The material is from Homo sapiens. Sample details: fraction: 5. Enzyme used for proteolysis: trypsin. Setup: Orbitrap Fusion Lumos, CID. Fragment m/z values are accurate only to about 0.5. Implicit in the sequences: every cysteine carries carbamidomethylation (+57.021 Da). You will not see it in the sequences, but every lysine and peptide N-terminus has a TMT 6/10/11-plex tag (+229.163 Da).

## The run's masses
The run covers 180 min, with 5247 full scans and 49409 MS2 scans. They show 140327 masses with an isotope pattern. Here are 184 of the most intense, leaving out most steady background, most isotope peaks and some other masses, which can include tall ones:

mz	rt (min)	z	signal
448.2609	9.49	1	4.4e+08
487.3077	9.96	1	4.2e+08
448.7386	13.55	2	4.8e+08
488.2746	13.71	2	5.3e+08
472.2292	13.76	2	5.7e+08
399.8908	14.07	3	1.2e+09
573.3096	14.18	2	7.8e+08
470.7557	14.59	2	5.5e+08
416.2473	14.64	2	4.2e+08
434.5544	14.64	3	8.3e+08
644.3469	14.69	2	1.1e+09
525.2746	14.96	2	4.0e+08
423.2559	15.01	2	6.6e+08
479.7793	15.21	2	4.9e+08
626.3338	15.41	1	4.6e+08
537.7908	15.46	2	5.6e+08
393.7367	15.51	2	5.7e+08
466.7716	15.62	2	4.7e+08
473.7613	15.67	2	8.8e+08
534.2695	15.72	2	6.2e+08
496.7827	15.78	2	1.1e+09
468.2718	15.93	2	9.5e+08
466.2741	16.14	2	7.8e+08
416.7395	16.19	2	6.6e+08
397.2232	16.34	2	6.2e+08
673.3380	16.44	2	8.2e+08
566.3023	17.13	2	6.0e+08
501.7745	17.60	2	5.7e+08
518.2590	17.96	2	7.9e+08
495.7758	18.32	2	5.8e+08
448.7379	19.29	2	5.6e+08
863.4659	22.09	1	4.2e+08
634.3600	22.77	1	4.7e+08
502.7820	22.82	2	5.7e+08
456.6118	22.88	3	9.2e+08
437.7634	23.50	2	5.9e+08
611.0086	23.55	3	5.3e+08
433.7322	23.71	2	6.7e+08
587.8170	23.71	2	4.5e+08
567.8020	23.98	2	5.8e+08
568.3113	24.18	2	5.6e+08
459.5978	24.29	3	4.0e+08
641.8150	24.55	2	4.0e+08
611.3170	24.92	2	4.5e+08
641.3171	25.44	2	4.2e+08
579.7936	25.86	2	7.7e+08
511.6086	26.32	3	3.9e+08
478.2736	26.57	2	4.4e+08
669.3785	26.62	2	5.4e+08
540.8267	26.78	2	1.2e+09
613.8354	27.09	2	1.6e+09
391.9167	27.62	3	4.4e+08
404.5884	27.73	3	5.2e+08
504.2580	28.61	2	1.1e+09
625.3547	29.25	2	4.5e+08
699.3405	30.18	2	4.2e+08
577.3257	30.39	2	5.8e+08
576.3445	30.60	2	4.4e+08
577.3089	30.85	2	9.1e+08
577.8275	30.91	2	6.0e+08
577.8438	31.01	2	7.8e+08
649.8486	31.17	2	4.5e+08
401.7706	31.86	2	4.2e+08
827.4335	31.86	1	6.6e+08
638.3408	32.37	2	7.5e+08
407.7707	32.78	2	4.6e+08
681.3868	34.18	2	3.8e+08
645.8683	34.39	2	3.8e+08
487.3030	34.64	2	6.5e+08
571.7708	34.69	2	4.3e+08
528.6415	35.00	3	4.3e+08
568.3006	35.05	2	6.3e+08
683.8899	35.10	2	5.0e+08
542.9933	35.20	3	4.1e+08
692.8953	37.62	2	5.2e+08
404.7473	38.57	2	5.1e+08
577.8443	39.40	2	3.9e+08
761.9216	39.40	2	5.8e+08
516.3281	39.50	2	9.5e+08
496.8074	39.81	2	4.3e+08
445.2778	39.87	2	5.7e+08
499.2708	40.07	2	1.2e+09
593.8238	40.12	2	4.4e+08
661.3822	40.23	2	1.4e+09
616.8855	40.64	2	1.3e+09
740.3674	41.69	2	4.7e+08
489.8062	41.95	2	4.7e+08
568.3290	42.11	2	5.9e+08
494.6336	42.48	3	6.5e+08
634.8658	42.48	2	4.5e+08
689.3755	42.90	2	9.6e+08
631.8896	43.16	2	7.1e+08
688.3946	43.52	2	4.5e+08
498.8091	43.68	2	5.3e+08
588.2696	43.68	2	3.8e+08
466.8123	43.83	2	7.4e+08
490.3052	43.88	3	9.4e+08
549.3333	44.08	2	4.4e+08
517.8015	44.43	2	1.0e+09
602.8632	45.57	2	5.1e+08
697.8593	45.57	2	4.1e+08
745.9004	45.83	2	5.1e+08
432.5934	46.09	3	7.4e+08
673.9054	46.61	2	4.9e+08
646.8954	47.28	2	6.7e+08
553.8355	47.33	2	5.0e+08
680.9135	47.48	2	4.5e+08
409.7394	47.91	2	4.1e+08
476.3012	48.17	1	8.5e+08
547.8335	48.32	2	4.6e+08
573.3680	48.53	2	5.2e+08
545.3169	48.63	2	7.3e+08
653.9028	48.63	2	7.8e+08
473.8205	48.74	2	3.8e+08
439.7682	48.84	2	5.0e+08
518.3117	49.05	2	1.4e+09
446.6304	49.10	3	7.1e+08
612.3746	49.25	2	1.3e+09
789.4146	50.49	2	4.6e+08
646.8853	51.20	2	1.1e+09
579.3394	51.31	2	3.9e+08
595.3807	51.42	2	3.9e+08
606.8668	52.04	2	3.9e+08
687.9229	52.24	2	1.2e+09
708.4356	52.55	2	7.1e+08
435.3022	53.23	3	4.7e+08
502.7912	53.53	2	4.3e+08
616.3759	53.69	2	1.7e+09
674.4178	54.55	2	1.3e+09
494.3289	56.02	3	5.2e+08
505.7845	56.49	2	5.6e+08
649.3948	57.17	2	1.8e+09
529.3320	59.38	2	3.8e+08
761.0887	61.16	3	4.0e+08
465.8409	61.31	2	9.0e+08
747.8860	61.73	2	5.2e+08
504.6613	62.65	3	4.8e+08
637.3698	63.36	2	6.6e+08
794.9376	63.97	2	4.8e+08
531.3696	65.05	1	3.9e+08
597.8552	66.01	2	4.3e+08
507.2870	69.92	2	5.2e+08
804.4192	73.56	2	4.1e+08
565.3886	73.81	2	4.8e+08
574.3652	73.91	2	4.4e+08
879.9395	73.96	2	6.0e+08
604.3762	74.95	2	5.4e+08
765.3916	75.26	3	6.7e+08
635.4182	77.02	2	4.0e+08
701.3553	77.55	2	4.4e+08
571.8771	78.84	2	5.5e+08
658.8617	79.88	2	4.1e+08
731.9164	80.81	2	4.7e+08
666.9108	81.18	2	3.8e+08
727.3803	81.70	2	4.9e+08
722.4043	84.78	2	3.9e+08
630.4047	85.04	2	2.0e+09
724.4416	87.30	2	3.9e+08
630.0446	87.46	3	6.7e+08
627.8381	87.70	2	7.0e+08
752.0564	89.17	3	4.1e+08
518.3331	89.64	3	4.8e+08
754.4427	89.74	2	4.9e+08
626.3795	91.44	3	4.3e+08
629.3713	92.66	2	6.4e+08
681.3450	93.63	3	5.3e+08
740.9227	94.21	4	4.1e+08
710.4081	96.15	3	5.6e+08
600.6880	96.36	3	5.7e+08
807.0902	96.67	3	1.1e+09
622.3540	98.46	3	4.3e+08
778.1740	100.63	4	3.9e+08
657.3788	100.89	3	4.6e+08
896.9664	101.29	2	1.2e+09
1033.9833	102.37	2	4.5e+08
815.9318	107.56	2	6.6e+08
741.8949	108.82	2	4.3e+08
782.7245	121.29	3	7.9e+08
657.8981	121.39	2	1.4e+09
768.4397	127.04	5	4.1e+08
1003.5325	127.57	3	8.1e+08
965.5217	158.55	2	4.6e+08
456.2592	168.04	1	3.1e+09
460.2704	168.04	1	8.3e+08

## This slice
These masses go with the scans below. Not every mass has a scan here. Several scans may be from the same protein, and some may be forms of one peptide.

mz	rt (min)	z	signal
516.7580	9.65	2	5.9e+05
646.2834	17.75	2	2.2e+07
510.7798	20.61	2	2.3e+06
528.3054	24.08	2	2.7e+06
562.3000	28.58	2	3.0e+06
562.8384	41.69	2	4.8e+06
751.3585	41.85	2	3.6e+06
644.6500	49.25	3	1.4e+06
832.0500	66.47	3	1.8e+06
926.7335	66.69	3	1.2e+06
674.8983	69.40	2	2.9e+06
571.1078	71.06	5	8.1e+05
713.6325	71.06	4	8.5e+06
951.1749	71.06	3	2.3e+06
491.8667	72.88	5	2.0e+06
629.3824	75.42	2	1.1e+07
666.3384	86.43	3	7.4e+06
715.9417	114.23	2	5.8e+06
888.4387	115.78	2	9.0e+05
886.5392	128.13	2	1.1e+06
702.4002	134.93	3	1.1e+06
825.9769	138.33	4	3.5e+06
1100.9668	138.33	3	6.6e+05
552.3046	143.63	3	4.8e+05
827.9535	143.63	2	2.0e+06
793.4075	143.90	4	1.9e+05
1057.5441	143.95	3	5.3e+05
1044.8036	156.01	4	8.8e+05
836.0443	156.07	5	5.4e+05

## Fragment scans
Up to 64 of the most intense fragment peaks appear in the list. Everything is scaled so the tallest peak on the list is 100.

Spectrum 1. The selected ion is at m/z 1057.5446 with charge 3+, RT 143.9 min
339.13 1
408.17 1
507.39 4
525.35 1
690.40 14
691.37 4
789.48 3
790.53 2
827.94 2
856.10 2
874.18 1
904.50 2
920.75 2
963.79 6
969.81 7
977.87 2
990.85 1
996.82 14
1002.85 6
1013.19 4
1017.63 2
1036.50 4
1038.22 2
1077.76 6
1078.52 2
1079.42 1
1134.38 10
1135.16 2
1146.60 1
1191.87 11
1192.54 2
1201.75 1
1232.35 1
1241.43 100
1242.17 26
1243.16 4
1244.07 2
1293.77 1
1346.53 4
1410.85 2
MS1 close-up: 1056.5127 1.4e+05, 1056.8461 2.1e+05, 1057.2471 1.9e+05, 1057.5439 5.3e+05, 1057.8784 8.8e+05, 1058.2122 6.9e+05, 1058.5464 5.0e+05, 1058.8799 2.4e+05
Matched peaks: 690.40 [y6] | 789.48 [y7] | 920.75 [b11^2] | 977.87 [b12^2] | 1013.19 [b13^2] | 1077.76 [b14^2] | 1134.38 [b15^2] | 1191.87 [b16^2] | 1241.43 [b17^2] | 1346.53 [b19^2] | 691.37 [y6 M+1] | 790.53 [y7 M+1]
Assignment: AQLYIDCEKMENAELDVPIQSVF
Probability correct: 0.90

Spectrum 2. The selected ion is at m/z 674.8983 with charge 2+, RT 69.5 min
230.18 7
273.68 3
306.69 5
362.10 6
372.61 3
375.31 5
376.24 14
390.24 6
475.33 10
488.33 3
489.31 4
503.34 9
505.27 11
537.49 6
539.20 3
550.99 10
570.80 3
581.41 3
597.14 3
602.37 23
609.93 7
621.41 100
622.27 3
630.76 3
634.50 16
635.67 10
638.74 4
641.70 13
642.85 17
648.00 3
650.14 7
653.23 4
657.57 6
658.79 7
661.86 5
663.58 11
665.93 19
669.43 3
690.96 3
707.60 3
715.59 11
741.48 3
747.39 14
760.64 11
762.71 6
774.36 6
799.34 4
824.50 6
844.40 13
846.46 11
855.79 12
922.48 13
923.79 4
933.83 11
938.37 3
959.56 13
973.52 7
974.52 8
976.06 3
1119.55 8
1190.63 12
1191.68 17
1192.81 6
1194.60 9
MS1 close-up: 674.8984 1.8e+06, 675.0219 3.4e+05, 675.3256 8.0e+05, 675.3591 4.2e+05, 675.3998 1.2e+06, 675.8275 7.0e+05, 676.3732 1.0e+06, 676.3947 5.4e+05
Matched peaks: 376.24 [y1] | 505.27 [y2] | 634.50 [y3] | 747.39 [y4] | 846.46 [y5] | 959.56 [y6] | 390.24 [b1] | 503.34 [b2] | 602.37 [b3] | 844.40 [b5] | 973.52 [b6] | 488.33 [y2-NH3] | 362.10 [a1] | 475.33 [a2] | 665.93 [prec-H2O^2]
Assignment: CLVLEEK
Probability correct: 0.99

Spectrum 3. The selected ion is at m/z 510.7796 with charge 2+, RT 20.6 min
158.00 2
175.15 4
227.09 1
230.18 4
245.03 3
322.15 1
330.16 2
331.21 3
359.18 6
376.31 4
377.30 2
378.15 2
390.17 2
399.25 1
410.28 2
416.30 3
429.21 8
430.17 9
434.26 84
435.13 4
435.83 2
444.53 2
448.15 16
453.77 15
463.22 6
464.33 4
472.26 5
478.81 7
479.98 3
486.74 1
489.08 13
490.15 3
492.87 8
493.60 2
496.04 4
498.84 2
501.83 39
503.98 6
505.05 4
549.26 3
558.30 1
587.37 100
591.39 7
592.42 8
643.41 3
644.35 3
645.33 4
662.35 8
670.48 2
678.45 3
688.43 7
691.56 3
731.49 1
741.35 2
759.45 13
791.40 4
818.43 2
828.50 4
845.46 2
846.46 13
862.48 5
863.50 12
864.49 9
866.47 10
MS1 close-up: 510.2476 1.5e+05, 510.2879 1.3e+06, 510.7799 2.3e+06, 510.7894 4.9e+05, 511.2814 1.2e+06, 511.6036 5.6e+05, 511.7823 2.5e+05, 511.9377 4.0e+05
Matched peaks: 175.15 [y1] | 434.26 [y4] | 549.26 [y5] | 662.35 [y6] | 359.18 [b1] | 472.26 [b2] | 587.37 [b3] | 688.43 [b4] | 759.45 [b5] | 846.46 [b6] | 416.30 [y4-H2O] | 644.35 [y6-H2O] | 645.33 [y6-NH3] | 828.50 [b6-H2O] | 331.21 [a1] | 818.43 [a6] | 501.83 [prec-H2O^2] | 435.13 [y4 M+1]
Assignment: ELDTASR
Probability correct: 0.80
Alternatives: EIDTASR, 0.20
These differ only by I and L, which have the same mass.

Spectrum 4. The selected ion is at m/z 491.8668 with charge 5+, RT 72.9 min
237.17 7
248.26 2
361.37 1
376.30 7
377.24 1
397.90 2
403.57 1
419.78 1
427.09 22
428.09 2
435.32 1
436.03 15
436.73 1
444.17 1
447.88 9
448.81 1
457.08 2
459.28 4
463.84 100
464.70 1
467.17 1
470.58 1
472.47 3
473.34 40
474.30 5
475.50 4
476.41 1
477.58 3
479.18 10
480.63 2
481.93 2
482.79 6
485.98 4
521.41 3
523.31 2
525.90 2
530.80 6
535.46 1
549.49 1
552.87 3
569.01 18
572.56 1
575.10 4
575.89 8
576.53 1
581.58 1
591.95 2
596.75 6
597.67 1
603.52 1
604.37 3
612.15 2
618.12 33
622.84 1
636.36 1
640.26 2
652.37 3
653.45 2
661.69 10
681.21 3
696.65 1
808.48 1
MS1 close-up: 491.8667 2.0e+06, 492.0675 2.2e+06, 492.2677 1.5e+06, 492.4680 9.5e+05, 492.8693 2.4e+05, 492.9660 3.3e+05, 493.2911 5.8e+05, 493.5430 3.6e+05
Matched peaks: nothing assigned
Assignment: none found

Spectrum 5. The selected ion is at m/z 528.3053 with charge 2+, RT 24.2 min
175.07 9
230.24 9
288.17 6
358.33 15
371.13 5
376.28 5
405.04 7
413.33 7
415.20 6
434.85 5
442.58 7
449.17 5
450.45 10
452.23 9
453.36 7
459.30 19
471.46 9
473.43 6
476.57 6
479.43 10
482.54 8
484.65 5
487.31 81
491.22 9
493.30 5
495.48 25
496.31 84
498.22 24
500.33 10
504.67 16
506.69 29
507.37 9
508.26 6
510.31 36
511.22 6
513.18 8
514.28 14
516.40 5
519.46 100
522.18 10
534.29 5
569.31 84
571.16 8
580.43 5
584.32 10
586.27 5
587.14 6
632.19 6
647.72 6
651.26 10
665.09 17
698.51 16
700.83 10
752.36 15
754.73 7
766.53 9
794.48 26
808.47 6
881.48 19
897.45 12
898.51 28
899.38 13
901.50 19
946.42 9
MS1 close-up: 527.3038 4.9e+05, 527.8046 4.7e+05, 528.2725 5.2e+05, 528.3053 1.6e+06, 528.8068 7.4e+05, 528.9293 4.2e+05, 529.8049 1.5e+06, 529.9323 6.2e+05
Matched peaks: 175.07 [y1] | 569.31 [y5] | 698.51 [y6] | 358.33 [b1] | 487.31 [b2] | 584.32 [b3] | 794.48 [b5] | 881.48 [b6] | 459.30 [a2] | 766.53 [a5] | 519.46 [prec-H2O^2]
Assignment: QEPPISR
Probability correct: 0.50

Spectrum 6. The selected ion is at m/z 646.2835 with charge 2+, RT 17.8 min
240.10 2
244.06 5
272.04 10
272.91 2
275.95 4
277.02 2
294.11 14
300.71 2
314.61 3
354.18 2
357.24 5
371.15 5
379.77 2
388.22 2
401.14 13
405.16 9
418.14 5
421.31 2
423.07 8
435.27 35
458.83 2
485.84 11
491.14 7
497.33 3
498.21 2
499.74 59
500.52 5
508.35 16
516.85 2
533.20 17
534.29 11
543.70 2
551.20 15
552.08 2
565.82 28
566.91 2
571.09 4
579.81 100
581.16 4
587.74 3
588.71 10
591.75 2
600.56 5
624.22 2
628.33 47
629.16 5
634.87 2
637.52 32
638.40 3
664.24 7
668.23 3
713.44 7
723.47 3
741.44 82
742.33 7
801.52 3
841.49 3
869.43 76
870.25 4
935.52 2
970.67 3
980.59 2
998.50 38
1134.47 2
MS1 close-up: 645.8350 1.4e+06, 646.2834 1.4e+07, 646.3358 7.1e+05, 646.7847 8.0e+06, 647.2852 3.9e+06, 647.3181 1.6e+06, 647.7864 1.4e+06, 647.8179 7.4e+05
Matched peaks: 294.11 [y2] | 423.07 [y3] | 551.20 [y4] | 664.24 [y5] | 401.14 [y6^2] | 628.33 [b3] | 741.44 [b4] | 869.43 [b5] | 435.27 [b5^2] | 998.50 [b6] | 499.74 [b6^2] | 579.81 [b7^2] | 405.16 [y3-H2O] | 533.20 [y4-H2O] | 723.47 [b4-H2O] | 980.59 [b6-H2O] | 713.44 [a4] | 841.49 [a5] | 637.52 [prec-H2O^2] | 552.08 [y4 M+1] | 629.16 [b3 M+1] | 742.33 [b4 M+1] | 870.25 [b5 M+1]
Assignment: TCHIQECD
Probability correct: 0.99

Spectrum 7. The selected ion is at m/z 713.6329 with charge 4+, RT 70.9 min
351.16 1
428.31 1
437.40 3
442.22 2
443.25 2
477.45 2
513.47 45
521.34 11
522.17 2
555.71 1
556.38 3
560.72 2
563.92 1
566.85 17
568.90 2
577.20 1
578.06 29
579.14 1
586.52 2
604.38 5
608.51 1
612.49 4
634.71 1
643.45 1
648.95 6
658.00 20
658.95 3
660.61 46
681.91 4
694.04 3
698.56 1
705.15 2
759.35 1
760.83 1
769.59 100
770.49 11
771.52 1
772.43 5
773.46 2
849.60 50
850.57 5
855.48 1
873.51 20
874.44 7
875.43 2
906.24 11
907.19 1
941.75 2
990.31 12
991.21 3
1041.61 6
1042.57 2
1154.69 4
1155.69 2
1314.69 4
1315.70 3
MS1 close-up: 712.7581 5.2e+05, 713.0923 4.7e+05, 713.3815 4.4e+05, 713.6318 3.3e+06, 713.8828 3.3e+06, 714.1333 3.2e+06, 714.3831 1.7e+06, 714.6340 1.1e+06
Matched peaks: 769.59 [y11^2] | 513.47 [y11^3] | 849.60 [y12^2] | 566.85 [y12^3] | 906.24 [y13^2] | 604.38 [y13^3] | 941.75 [y14^2] | 990.31 [y15^2] | 660.61 [y15^3] | 694.04 [y16^3] | 556.38 [b3] | 643.45 [b4] | 772.43 [b5] | 873.51 [b6] | 1041.61 [b8] | 521.34 [b8^2] | 1154.69 [b9] | 578.06 [b9^2] | 1314.69 [b10] | 658.00 [b10^2] | 612.49 [y3-NH3] | 648.95 [b10-H2O^2] | 773.46 [b5 M+1] | 874.44 [b6 M+1] | 1042.57 [b8 M+1] | 1155.69 [b9 M+1] | 1315.70 [b10 M+1]
Assignment: NVLSETPAICPPQNTENQRPK
Probability correct: 0.99

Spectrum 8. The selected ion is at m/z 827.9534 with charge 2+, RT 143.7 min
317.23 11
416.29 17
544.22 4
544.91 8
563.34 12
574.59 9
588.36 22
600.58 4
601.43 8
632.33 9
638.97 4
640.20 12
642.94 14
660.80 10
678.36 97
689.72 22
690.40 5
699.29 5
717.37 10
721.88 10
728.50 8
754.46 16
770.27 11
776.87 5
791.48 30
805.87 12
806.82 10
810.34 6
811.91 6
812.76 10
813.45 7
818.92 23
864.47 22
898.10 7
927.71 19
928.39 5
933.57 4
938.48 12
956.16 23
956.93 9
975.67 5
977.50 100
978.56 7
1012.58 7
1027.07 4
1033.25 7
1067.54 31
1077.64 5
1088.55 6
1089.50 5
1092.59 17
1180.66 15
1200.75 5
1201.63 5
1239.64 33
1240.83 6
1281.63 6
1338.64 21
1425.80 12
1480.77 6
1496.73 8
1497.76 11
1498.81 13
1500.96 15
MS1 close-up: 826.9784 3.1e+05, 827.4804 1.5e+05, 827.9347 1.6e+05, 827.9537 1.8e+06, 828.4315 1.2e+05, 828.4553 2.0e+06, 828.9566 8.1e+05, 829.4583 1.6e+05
Matched peaks: 588.36 [y6] | 717.37 [y7] | 864.47 [y8] | 977.50 [y9] | 1092.59 [y10] | 1239.64 [y11] | 416.29 [b2] | 563.34 [b3] | 678.36 [b4] | 791.48 [b5] | 938.48 [b6] | 1067.54 [b7] | 1180.66 [b8] | 1281.63 [b9] | 1480.77 [b12] | 699.29 [y7-H2O] | 317.23 [y3 or b1] | 1338.64 [y12 or b10] | 818.92 [prec-H2O^2] | 978.56 [y9 M+1] | 1240.83 [y11 M+1]
Assignment: SVFDIFELTGAAR
Probability correct: 0.99

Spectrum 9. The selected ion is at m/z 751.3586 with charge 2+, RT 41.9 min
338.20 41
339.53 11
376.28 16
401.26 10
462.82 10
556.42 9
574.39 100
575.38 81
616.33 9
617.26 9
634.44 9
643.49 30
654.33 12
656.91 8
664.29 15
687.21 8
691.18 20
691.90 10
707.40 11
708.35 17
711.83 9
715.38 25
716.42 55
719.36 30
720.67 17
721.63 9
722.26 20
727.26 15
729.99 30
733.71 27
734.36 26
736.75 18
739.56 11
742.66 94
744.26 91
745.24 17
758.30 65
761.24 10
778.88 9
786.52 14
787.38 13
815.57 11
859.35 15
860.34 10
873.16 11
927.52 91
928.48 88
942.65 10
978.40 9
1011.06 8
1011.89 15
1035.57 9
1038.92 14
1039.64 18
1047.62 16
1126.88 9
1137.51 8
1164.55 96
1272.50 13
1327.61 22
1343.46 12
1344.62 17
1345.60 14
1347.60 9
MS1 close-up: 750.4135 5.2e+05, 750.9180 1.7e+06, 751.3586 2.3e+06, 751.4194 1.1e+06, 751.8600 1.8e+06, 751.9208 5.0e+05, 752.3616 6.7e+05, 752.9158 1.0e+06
Matched peaks: 338.20 [y2] | 687.21 [y5] | 744.26 [y6] | 859.35 [y7] | 401.26 [b2] | 643.49 [b4] | 758.30 [b5] | 815.57 [b6] | 978.40 [b7] | 1035.57 [b8] | 1164.55 [b9] | 1327.61 [b10] | 742.66 [prec-H2O^2] | 745.24 [y6 M+1] | 860.34 [y7 M+1]
Assignment: NGLEDGYGEYR
Probability correct: 0.99

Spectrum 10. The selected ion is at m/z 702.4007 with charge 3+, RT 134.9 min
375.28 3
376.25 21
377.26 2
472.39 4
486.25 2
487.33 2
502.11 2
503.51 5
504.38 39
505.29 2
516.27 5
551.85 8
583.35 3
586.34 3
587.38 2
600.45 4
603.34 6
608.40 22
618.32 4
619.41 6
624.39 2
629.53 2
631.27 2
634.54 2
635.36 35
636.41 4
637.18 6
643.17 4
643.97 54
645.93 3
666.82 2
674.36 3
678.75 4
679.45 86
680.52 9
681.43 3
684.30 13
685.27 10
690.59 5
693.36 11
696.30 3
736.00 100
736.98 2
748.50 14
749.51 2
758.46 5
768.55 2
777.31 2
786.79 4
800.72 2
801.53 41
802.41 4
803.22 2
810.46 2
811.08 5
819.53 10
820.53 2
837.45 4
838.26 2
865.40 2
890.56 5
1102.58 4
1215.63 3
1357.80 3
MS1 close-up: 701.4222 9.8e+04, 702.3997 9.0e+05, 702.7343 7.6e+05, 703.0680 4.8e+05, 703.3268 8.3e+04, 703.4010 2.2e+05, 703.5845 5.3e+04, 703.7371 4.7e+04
Matched peaks: 376.25 [y1] | 504.38 [y2] | 635.36 [y3] | 748.50 [y4] | 819.53 [y5] | 890.56 [y6] | 674.36 [y11^2] | 758.46 [b5] | 516.27 [b8^2] | 1102.58 [b9] | 551.85 [b9^2] | 1215.63 [b10] | 608.40 [b10^2] | 643.97 [b11^2] | 1357.80 [b12] | 679.45 [b12^2] | 736.00 [b13^2] | 487.33 [y2-NH3] | 618.32 [y3-NH3] | 801.53 [b14^2 or y5-H2O] | 377.26 [y1 M+1] | 505.29 [y2 M+1] | 636.41 [y3 M+1] | 749.51 [y4 M+1] | 820.53 [y5 M+1]
Assignment: MVGQLSEGAIAAIMQK
Probability correct: 0.99

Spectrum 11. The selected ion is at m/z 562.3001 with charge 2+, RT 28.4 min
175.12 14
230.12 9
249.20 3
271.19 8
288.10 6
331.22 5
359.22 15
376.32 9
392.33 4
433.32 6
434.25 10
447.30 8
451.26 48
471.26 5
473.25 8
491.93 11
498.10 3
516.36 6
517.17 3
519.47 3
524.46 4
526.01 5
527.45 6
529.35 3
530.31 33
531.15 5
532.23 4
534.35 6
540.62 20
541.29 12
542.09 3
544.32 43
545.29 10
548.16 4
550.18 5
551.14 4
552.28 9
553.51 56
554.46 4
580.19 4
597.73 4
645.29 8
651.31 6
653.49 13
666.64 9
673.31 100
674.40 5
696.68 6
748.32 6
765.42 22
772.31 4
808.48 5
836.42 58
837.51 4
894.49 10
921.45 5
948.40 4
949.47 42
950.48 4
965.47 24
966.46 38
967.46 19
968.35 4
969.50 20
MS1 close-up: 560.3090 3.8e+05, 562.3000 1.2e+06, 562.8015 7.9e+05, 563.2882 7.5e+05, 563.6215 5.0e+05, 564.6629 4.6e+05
Matched peaks: 175.12 [y1] | 288.10 [y2] | 451.26 [y3] | 651.31 [y5] | 765.42 [y6] | 359.22 [b1] | 473.25 [b2] | 544.32 [b3] | 673.31 [b4] | 836.42 [b5] | 949.47 [b6] | 271.19 [y2-NH3] | 433.32 [y3-H2O] | 434.25 [y3-NH3] | 748.32 [y6-NH3] | 331.22 [a1] | 516.36 [a3] | 921.45 [a6] | 553.51 [prec-H2O^2] | 545.29 [b3 M+1] | 674.40 [b4 M+1] | 837.51 [b5 M+1] | 950.48 [b6 M+1]
Assignment: ENAEYLR
Probability correct: 0.99

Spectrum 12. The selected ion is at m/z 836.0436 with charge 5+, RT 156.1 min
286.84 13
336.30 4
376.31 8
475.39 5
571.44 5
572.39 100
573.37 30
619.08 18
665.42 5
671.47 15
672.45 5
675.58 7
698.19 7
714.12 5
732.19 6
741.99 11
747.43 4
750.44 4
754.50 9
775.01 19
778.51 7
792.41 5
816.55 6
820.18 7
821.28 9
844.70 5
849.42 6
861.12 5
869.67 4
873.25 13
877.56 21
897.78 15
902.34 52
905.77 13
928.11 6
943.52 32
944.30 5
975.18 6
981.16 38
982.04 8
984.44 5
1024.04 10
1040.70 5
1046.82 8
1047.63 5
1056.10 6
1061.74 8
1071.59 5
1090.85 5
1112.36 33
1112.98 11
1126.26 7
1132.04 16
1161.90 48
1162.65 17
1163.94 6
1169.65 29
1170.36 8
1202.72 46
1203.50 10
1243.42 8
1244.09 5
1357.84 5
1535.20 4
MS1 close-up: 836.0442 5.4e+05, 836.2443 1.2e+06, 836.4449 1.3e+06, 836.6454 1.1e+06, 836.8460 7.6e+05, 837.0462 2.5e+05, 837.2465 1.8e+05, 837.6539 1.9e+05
Matched peaks: 376.31 [y1] | 475.39 [y2] | 572.39 [y3] | 286.84 [y3^2] | 671.47 [y4] | 336.30 [y4^2] | 897.78 [y6] | 619.08 [y9^2] | 675.58 [y10^2] | 928.11 [y14^2] | 750.44 [b4] | 821.28 [b5] | 1046.82 [b18^2] | 1112.36 [b19^2] | 1161.90 [b20^2] | 1243.42 [b21^2] | 1357.84 [b23^2] | 754.50 [y18-H2O^3 or b13-H2O^2] | 573.37 [y3 M+1] | 672.45 [y4 M+1]
Assignment: YPLFASGSDDGSVIVCHGMVYNDLLQNPLLVPVK
Probability correct: 0.90

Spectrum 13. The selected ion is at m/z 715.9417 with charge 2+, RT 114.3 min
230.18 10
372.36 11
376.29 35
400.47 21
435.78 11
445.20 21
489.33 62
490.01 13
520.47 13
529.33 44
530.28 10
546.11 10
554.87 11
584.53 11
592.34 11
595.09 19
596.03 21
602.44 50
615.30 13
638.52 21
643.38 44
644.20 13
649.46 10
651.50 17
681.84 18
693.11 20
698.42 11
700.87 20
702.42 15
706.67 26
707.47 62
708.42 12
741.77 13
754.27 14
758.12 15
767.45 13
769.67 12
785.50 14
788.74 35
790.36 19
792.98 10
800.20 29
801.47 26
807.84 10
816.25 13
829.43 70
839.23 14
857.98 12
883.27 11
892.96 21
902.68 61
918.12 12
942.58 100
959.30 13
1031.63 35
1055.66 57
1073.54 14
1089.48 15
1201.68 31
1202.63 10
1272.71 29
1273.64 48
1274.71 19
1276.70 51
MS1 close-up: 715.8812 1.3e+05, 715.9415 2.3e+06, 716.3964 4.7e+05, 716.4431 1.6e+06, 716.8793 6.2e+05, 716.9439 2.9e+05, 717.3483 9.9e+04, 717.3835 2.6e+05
Matched peaks: 376.29 [y1] | 489.33 [y2] | 602.44 [y3] | 902.68 [y5] | 1031.63 [y6] | 529.33 [b3] | 643.38 [b4] | 829.43 [b5] | 942.58 [b6] | 1055.66 [b7] | 584.53 [y3-H2O] | 372.36 [a2] | 801.47 [a5] | 530.28 [b3 M+1] | 644.20 [b4 M+1]
Assignment: GLENWLLK
Probability correct: 0.99

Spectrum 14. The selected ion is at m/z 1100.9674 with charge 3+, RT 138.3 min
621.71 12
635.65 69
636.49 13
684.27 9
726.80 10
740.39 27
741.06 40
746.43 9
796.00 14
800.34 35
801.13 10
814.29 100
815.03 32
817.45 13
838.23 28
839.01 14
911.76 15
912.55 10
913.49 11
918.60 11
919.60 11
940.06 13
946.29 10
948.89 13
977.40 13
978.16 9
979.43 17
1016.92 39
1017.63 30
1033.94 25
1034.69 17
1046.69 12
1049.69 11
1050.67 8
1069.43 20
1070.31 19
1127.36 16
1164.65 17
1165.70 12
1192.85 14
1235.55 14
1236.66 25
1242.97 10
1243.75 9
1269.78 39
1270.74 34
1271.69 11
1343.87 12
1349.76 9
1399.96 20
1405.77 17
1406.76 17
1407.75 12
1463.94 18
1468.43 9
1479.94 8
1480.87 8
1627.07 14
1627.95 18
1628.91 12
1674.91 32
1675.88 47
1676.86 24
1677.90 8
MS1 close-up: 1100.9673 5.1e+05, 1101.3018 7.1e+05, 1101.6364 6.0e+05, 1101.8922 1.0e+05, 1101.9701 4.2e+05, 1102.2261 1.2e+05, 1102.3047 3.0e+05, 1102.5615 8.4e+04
Matched peaks: 746.43 [y4] | 817.45 [y5] | 918.60 [y6] | 1049.69 [y7] | 1164.65 [y8] | 1235.55 [y9] | 1405.77 [y11] | 1674.91 [y14] | 838.23 [y14^2] | 911.76 [y15^2] | 1016.92 [y17^2] | 1269.78 [b8] | 635.65 [b8^2] | 1479.94 [b10] | 740.39 [b10^2] | 1627.07 [b11] | 814.29 [b11^2] | 948.89 [b14^2] | 977.40 [b15^2] | 1033.94 [b16^2] | 1069.43 [b17^2] | 1242.97 [b20^2] | 1050.67 [y7 M+1] | 1165.70 [y8 M+1] | 1270.74 [b8 M+1] | 1406.76 [y11 M+1] | 1480.87 [b10 M+1]
Assignment: KLPVSSAQPLFPTAGLADMTAELQK
Probability correct: 0.99

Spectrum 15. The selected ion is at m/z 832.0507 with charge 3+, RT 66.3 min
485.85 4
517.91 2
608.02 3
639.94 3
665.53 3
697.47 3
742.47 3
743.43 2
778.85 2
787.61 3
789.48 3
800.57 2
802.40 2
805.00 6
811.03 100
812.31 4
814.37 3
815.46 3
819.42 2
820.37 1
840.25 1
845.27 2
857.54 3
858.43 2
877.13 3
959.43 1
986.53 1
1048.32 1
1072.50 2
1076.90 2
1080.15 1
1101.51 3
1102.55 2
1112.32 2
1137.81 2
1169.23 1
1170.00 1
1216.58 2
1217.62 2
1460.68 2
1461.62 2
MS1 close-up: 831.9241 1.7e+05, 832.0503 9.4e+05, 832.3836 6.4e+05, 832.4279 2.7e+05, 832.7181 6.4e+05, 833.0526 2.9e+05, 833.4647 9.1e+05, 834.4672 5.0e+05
Matched peaks: 517.91 [y9^2] | 639.94 [y11^2] | 697.47 [y12^2] | 877.13 [y15^2] | 742.47 [b5] | 857.54 [b6] | 986.53 [b7] | 1101.51 [b8] | 1216.58 [b9] | 1460.68 [b11] | 787.61 [b12^2] | 1112.32 [b18^2] | 858.43 [b6 M+1] | 1102.55 [b8 M+1] | 1217.62 [b9 M+1] | 1461.62 [b11 M+1]
Assignment: GIINDDEDDEDLM[Oxidation]MASGRPR
Probability correct: 0.45
Alternatives: GIINDDEDDEDLMM[Oxidation]ASGRPR, 0.45
The doubt is over which residue is modified.

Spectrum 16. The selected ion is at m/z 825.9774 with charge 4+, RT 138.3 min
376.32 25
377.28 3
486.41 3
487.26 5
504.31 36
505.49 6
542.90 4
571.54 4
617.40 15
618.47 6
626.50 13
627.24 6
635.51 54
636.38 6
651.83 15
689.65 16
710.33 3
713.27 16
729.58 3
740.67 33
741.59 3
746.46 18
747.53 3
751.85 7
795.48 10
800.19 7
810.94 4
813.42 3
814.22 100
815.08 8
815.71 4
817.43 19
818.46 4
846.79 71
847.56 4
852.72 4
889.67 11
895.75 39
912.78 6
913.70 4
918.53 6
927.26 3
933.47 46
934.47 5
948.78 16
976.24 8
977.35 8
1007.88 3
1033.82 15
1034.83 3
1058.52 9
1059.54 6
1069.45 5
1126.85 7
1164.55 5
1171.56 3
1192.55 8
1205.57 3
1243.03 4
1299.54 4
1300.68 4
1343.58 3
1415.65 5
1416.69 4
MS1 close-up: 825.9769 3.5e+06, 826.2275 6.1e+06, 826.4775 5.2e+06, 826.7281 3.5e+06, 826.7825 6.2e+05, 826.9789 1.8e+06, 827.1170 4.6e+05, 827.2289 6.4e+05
The same neutral mass as scan 14, at another charge and at about the same time. The peaks in common include that scan's b10^2, b11^2, b14^2, b16^2, y4, y5, y6 and y8.
Matched peaks: 376.32 [y1] | 504.31 [y2] | 617.40 [y3] | 746.46 [y4] | 817.43 [y5] | 918.53 [y6] | 1164.55 [y8] | 571.54 [b7^2] | 635.51 [b8^2] | 740.67 [b10^2] | 814.22 [b11^2] | 948.78 [b14^2] | 1033.82 [b16^2] | 1126.85 [b18^2] | 487.26 [y2-NH3] | 626.50 [b8-H2O^2] | 377.28 [y1 M+1] | 505.49 [y2 M+1] | 747.53 [y4 M+1] | 818.46 [y5 M+1]
Assignment: KLPVSSAQPLFPTAGLADMTAELQK
Probability correct: 0.99

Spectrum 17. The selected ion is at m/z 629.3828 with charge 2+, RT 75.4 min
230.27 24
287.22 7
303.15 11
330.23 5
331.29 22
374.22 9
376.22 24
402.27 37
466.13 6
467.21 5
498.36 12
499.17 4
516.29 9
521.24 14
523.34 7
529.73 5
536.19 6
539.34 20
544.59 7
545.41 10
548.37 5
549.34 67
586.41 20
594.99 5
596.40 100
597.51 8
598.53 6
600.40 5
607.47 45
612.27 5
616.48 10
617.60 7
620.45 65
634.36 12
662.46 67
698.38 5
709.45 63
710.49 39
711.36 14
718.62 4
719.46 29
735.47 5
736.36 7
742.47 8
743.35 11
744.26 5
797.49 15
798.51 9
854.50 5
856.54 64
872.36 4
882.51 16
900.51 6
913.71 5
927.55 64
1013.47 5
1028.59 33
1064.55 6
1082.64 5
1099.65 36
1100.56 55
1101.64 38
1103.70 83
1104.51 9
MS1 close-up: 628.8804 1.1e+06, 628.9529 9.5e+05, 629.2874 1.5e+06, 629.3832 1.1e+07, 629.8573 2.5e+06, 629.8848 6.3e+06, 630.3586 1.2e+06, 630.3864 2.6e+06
Matched peaks: 376.22 [y1] | 539.34 [y2] | 596.40 [y3] | 709.45 [y4] | 856.54 [y5] | 927.55 [y6] | 331.29 [b1] | 402.27 [b2] | 549.34 [b3] | 662.46 [b4] | 719.46 [b5] | 882.51 [b6] | 303.15 [a1] | 374.22 [a2] | 854.50 [a6] | 521.24 [a3 or y2-H2O] | 620.45 [prec-H2O^2] | 597.51 [y3 M+1]
Assignment: TAFLGYK
Probability correct: 0.99

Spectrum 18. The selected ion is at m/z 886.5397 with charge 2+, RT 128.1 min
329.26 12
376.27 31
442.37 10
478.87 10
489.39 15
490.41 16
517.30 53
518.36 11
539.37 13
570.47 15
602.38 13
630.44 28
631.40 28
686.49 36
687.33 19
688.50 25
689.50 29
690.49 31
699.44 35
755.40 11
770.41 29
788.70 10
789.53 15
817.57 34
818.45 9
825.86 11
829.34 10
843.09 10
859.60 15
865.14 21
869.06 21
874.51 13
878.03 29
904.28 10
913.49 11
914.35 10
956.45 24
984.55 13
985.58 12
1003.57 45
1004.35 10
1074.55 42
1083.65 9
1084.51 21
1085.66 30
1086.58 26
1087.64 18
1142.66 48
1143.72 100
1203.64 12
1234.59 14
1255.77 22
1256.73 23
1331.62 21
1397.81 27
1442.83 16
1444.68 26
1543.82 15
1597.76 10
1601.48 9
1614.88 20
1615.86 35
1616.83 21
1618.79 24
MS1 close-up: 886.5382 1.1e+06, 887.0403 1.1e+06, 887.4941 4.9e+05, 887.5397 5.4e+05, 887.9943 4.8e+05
Matched peaks: 376.27 [y1] | 489.39 [y2] | 689.50 [y4] | 859.60 [y6] | 1085.66 [y8] | 1142.66 [y9] | 1255.77 [y10] | 517.30 [b2] | 630.44 [b3] | 913.49 [b6] | 984.55 [b7] | 1083.65 [b8] | 602.38 [a3 or y3] | 518.36 [b2 M+1] | 1086.58 [y8 M+1]
Assignment: TWLGPEAVSLLK
Probability correct: 0.99

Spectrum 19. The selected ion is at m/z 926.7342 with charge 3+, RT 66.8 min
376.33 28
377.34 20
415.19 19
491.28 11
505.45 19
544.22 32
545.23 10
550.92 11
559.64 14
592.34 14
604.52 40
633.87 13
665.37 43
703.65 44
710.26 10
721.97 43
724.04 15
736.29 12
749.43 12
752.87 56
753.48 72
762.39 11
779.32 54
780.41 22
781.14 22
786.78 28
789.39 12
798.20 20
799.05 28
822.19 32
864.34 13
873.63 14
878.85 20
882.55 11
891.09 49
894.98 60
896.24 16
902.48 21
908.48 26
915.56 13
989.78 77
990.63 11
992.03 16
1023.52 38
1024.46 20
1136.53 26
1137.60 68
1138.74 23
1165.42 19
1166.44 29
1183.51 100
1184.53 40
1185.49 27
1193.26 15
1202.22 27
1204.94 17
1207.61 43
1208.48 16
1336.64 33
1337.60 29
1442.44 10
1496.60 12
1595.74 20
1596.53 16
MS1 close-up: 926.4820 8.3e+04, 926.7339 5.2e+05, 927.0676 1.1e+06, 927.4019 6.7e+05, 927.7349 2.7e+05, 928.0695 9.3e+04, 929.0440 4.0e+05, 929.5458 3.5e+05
Matched peaks: 376.33 [y1] | 505.45 [y2] | 665.37 [y3] | 779.32 [y4] | 908.48 [y5] | 1023.52 [y6] | 1183.51 [y7] | 592.34 [y7^2] | 721.97 [y9^2] | 786.78 [y10^2] | 822.19 [y11^2] | 989.78 [y14^2] | 415.19 [b2] | 544.22 [b3] | 902.48 [b6] | 1136.53 [b8] | 1207.61 [b9] | 604.52 [b9^2] | 1336.64 [b10] | 1496.60 [b11] | 1595.74 [b12] | 1137.60 [b17^2] | 1202.22 [b18^2] | 762.39 [y4-NH3] | 1165.42 [y7-H2O] | 789.39 [b12-H2O^2] | 545.23 [b3 M+1] | 780.41 [y4 M+1] | 1024.46 [y6 M+1] | 1184.53 [y7 M+1] | 1208.48 [b9 M+1] | 1337.60 [b10 M+1]
Assignment: ANEPCTSFAECVCDENCEK
Probability correct: 0.99

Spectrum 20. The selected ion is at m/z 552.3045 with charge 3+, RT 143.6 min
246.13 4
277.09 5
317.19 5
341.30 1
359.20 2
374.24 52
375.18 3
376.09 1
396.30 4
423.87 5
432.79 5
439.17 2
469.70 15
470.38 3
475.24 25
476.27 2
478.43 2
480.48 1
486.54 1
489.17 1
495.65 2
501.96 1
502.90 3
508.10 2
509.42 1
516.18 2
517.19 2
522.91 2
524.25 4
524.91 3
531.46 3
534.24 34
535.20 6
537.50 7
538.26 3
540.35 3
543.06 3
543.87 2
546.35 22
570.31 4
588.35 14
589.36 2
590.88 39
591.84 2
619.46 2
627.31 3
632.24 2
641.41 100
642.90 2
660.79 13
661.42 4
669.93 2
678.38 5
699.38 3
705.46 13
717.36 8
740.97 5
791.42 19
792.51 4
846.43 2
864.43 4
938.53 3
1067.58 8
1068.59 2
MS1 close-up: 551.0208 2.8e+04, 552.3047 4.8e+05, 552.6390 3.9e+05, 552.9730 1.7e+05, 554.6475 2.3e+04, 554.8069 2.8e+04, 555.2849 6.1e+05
The same neutral mass as scan 8, in a different charge state and at about the same time. Shared peaks include that scan's b4, b5, b6, b7, y6, y7 and y8.
Matched peaks: 246.13 [y2] | 374.24 [y4] | 475.24 [y5] | 588.35 [y6] | 717.36 [y7] | 864.43 [y8] | 432.79 [y8^2] | 678.38 [b4] | 791.42 [b5] | 938.53 [b6] | 469.70 [b6^2] | 1067.58 [b7] | 534.24 [b7^2] | 590.88 [b8^2] | 641.41 [b9^2] | 705.46 [b11^2] | 740.97 [b12^2] | 570.31 [y6-H2O] | 699.38 [y7-H2O] | 846.43 [y8-H2O] | 660.79 [b10-H2O^2 or y12-H2O^2] | 375.18 [y4 M+1] | 476.27 [y5 M+1] | 589.36 [y6 M+1] | 792.51 [b5 M+1] | 1068.59 [b7 M+1]
Assignment: SVFDIFELTGAAR
Probability correct: 0.99

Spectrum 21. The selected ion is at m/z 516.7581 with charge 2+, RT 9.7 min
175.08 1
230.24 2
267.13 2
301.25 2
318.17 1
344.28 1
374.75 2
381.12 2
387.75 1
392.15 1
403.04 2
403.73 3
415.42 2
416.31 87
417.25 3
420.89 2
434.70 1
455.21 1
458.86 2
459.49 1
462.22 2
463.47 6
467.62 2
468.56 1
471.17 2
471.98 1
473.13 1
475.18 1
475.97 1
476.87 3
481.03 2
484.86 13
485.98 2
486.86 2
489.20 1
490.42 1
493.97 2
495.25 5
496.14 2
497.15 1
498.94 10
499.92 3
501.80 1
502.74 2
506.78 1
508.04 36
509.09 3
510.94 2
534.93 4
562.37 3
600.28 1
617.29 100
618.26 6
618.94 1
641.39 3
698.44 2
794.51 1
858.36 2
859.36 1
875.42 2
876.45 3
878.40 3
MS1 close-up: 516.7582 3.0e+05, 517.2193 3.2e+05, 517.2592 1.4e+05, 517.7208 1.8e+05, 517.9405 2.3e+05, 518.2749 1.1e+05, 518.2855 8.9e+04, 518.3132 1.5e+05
Matched peaks: 617.29 [y5] | 416.31 [b2] | 641.39 [b4] | 858.36 [b6] | 495.25 [b3-H2O] | 508.04 [prec-H2O^2] | 417.25 [b2 M+1] | 496.14 [b3-H2O M+1] | 618.26 [y5 M+1] | 859.36 [b6 M+1]
Assignment: ADPQGCR
Probability correct: 0.85

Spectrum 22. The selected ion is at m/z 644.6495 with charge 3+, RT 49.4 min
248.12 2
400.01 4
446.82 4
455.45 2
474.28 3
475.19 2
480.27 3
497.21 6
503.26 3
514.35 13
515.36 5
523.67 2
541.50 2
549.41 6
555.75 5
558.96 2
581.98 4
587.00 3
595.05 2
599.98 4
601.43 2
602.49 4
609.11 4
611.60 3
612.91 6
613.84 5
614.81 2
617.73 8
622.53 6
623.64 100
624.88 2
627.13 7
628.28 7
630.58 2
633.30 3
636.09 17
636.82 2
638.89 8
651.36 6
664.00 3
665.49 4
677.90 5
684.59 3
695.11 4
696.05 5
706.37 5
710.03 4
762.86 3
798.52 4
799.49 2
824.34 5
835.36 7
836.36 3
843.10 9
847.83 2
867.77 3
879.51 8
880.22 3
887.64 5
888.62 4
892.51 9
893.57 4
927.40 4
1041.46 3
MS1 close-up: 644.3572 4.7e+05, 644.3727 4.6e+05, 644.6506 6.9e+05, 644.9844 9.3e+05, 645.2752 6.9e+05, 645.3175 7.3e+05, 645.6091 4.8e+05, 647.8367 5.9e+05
Matched peaks: 514.35 [y4] | 651.36 [y5] | 927.40 [y7] | 480.27 [b2] | 706.37 [b4] | 835.36 [b5] | 892.51 [b6] | 879.51 [b13^2] | 633.30 [y5-H2O] | 515.36 [y4 M+1] | 836.36 [b5 M+1] | 893.57 [b6 M+1]
Assignment: SYPEEGLEM[Oxidation]HPLER
Probability correct: 0.99

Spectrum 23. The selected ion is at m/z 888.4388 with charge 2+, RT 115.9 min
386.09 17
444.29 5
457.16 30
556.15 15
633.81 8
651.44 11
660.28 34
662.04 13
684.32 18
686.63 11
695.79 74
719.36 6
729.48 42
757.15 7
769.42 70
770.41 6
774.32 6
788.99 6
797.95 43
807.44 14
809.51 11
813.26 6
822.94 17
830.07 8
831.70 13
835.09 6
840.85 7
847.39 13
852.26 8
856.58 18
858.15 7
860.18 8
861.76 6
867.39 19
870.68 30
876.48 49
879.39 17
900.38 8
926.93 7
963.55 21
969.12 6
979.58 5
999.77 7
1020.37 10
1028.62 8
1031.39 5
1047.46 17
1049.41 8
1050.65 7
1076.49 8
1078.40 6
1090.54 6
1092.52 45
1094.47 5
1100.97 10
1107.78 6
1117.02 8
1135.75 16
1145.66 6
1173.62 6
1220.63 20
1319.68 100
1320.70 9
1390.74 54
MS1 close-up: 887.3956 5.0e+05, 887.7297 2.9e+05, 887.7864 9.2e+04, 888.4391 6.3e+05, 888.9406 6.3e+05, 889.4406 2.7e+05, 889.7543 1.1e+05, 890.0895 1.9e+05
Matched peaks: 386.09 [y3] | 457.16 [y4] | 556.15 [y5] | 684.32 [y6] | 813.26 [y7] | 900.38 [y8] | 1047.46 [y9] | 444.29 [b2] | 729.48 [b5] | 876.48 [b6] | 963.55 [b7] | 1092.52 [b8] | 1220.63 [b9] | 1319.68 [b10] | 1390.74 [b11] | 879.39 [prec-H2O^2] | 1320.70 [b10 M+1]
Assignment: TLDGIFSEQVAM[Oxidation]GY
Probability correct: 0.99

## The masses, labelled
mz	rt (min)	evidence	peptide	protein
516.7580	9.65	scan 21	ADPQGCR	IRS1
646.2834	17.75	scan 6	TCHIQECD	THBS1
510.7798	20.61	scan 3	ELDTASR (I or L uncertain)	PSD3 (or a close relative)
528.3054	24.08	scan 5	QEPPISR (only a guess)	ALS2, if the peptide is right
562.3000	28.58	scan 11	ENAEYLR	EGFR (or a close relative)
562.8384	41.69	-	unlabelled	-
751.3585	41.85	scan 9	NGLEDGYGEYR	ALS2
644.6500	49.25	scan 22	SYPEEGLEM[Oxidation]HPLER	IRS1
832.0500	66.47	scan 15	GIINDDEDDEDLM[Oxidation]MASGRPR (site uncertain)	WDHD1
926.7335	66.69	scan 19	ANEPCTSFAECVCDENCEK	NCOA4
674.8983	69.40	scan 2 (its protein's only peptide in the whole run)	CLVLEEK	ESCO2 (rests on one peptide)
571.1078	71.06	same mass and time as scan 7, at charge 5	NVLSETPAICPPQNTENQRPK	WDHD1
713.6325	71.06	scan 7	NVLSETPAICPPQNTENQRPK	WDHD1
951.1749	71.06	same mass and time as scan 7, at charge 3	NVLSETPAICPPQNTENQRPK	WDHD1
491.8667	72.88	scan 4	unlabelled	-
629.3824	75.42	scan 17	TAFLGYK	RPL3 (or a close relative)
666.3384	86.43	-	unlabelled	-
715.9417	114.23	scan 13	GLENWLLK	NCOA4
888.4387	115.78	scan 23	TLDGIFSEQVAM[Oxidation]GY	RCC2
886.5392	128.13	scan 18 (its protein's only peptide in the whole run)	TWLGPEAVSLLK	MOSPD2 (rests on one peptide)
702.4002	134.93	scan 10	MVGQLSEGAIAAIMQK	RPA1
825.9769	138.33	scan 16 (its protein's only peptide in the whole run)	KLPVSSAQPLFPTAGLADMTAELQK	STAP2 (rests on one peptide)
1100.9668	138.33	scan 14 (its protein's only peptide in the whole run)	KLPVSSAQPLFPTAGLADMTAELQK	STAP2 (rests on one peptide)
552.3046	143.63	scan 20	SVFDIFELTGAAR	THBS1
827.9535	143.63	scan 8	SVFDIFELTGAAR	THBS1
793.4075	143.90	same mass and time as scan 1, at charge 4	AQLYIDCEKMENAELDVPIQSVF	THBS1
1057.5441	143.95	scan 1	AQLYIDCEKMENAELDVPIQSVF	THBS1
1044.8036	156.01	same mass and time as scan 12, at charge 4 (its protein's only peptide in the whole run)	YPLFASGSDDGSVIVCHGMVYNDLLQNPLLVPVK	BOP1 (rests on one peptide)
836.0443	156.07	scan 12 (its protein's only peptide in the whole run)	YPLFASGSDDGSVIVCHGMVYNDLLQNPLLVPVK	BOP1 (rests on one peptide)

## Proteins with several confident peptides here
- Scans 1, 6, 8 and 20: 3 peptides of Thrombospondin-1 (THBS1, P07996). These scans cover residues 29-41, 165-187 and 422-429 of its 1170 residues.
- Scans 7 and 15: 2 peptides of WD repeat and HMG-box DNA-binding protein 1 (WDHD1, O75717). These scans cover residues 352-371 and 999-1019 of its 1129 residues.
- Scans 13 and 19: 2 peptides of Nuclear receptor coactivator 4 (NCOA4, Q13772). These scans cover residues 256-263 and 406-424 of its 614 residues.
- Scans 21 and 22: 2 peptides of Insulin receptor substrate 1 (IRS1, P35568). These scans cover residues 581-594 and 1090-1096 of its 1242 residues.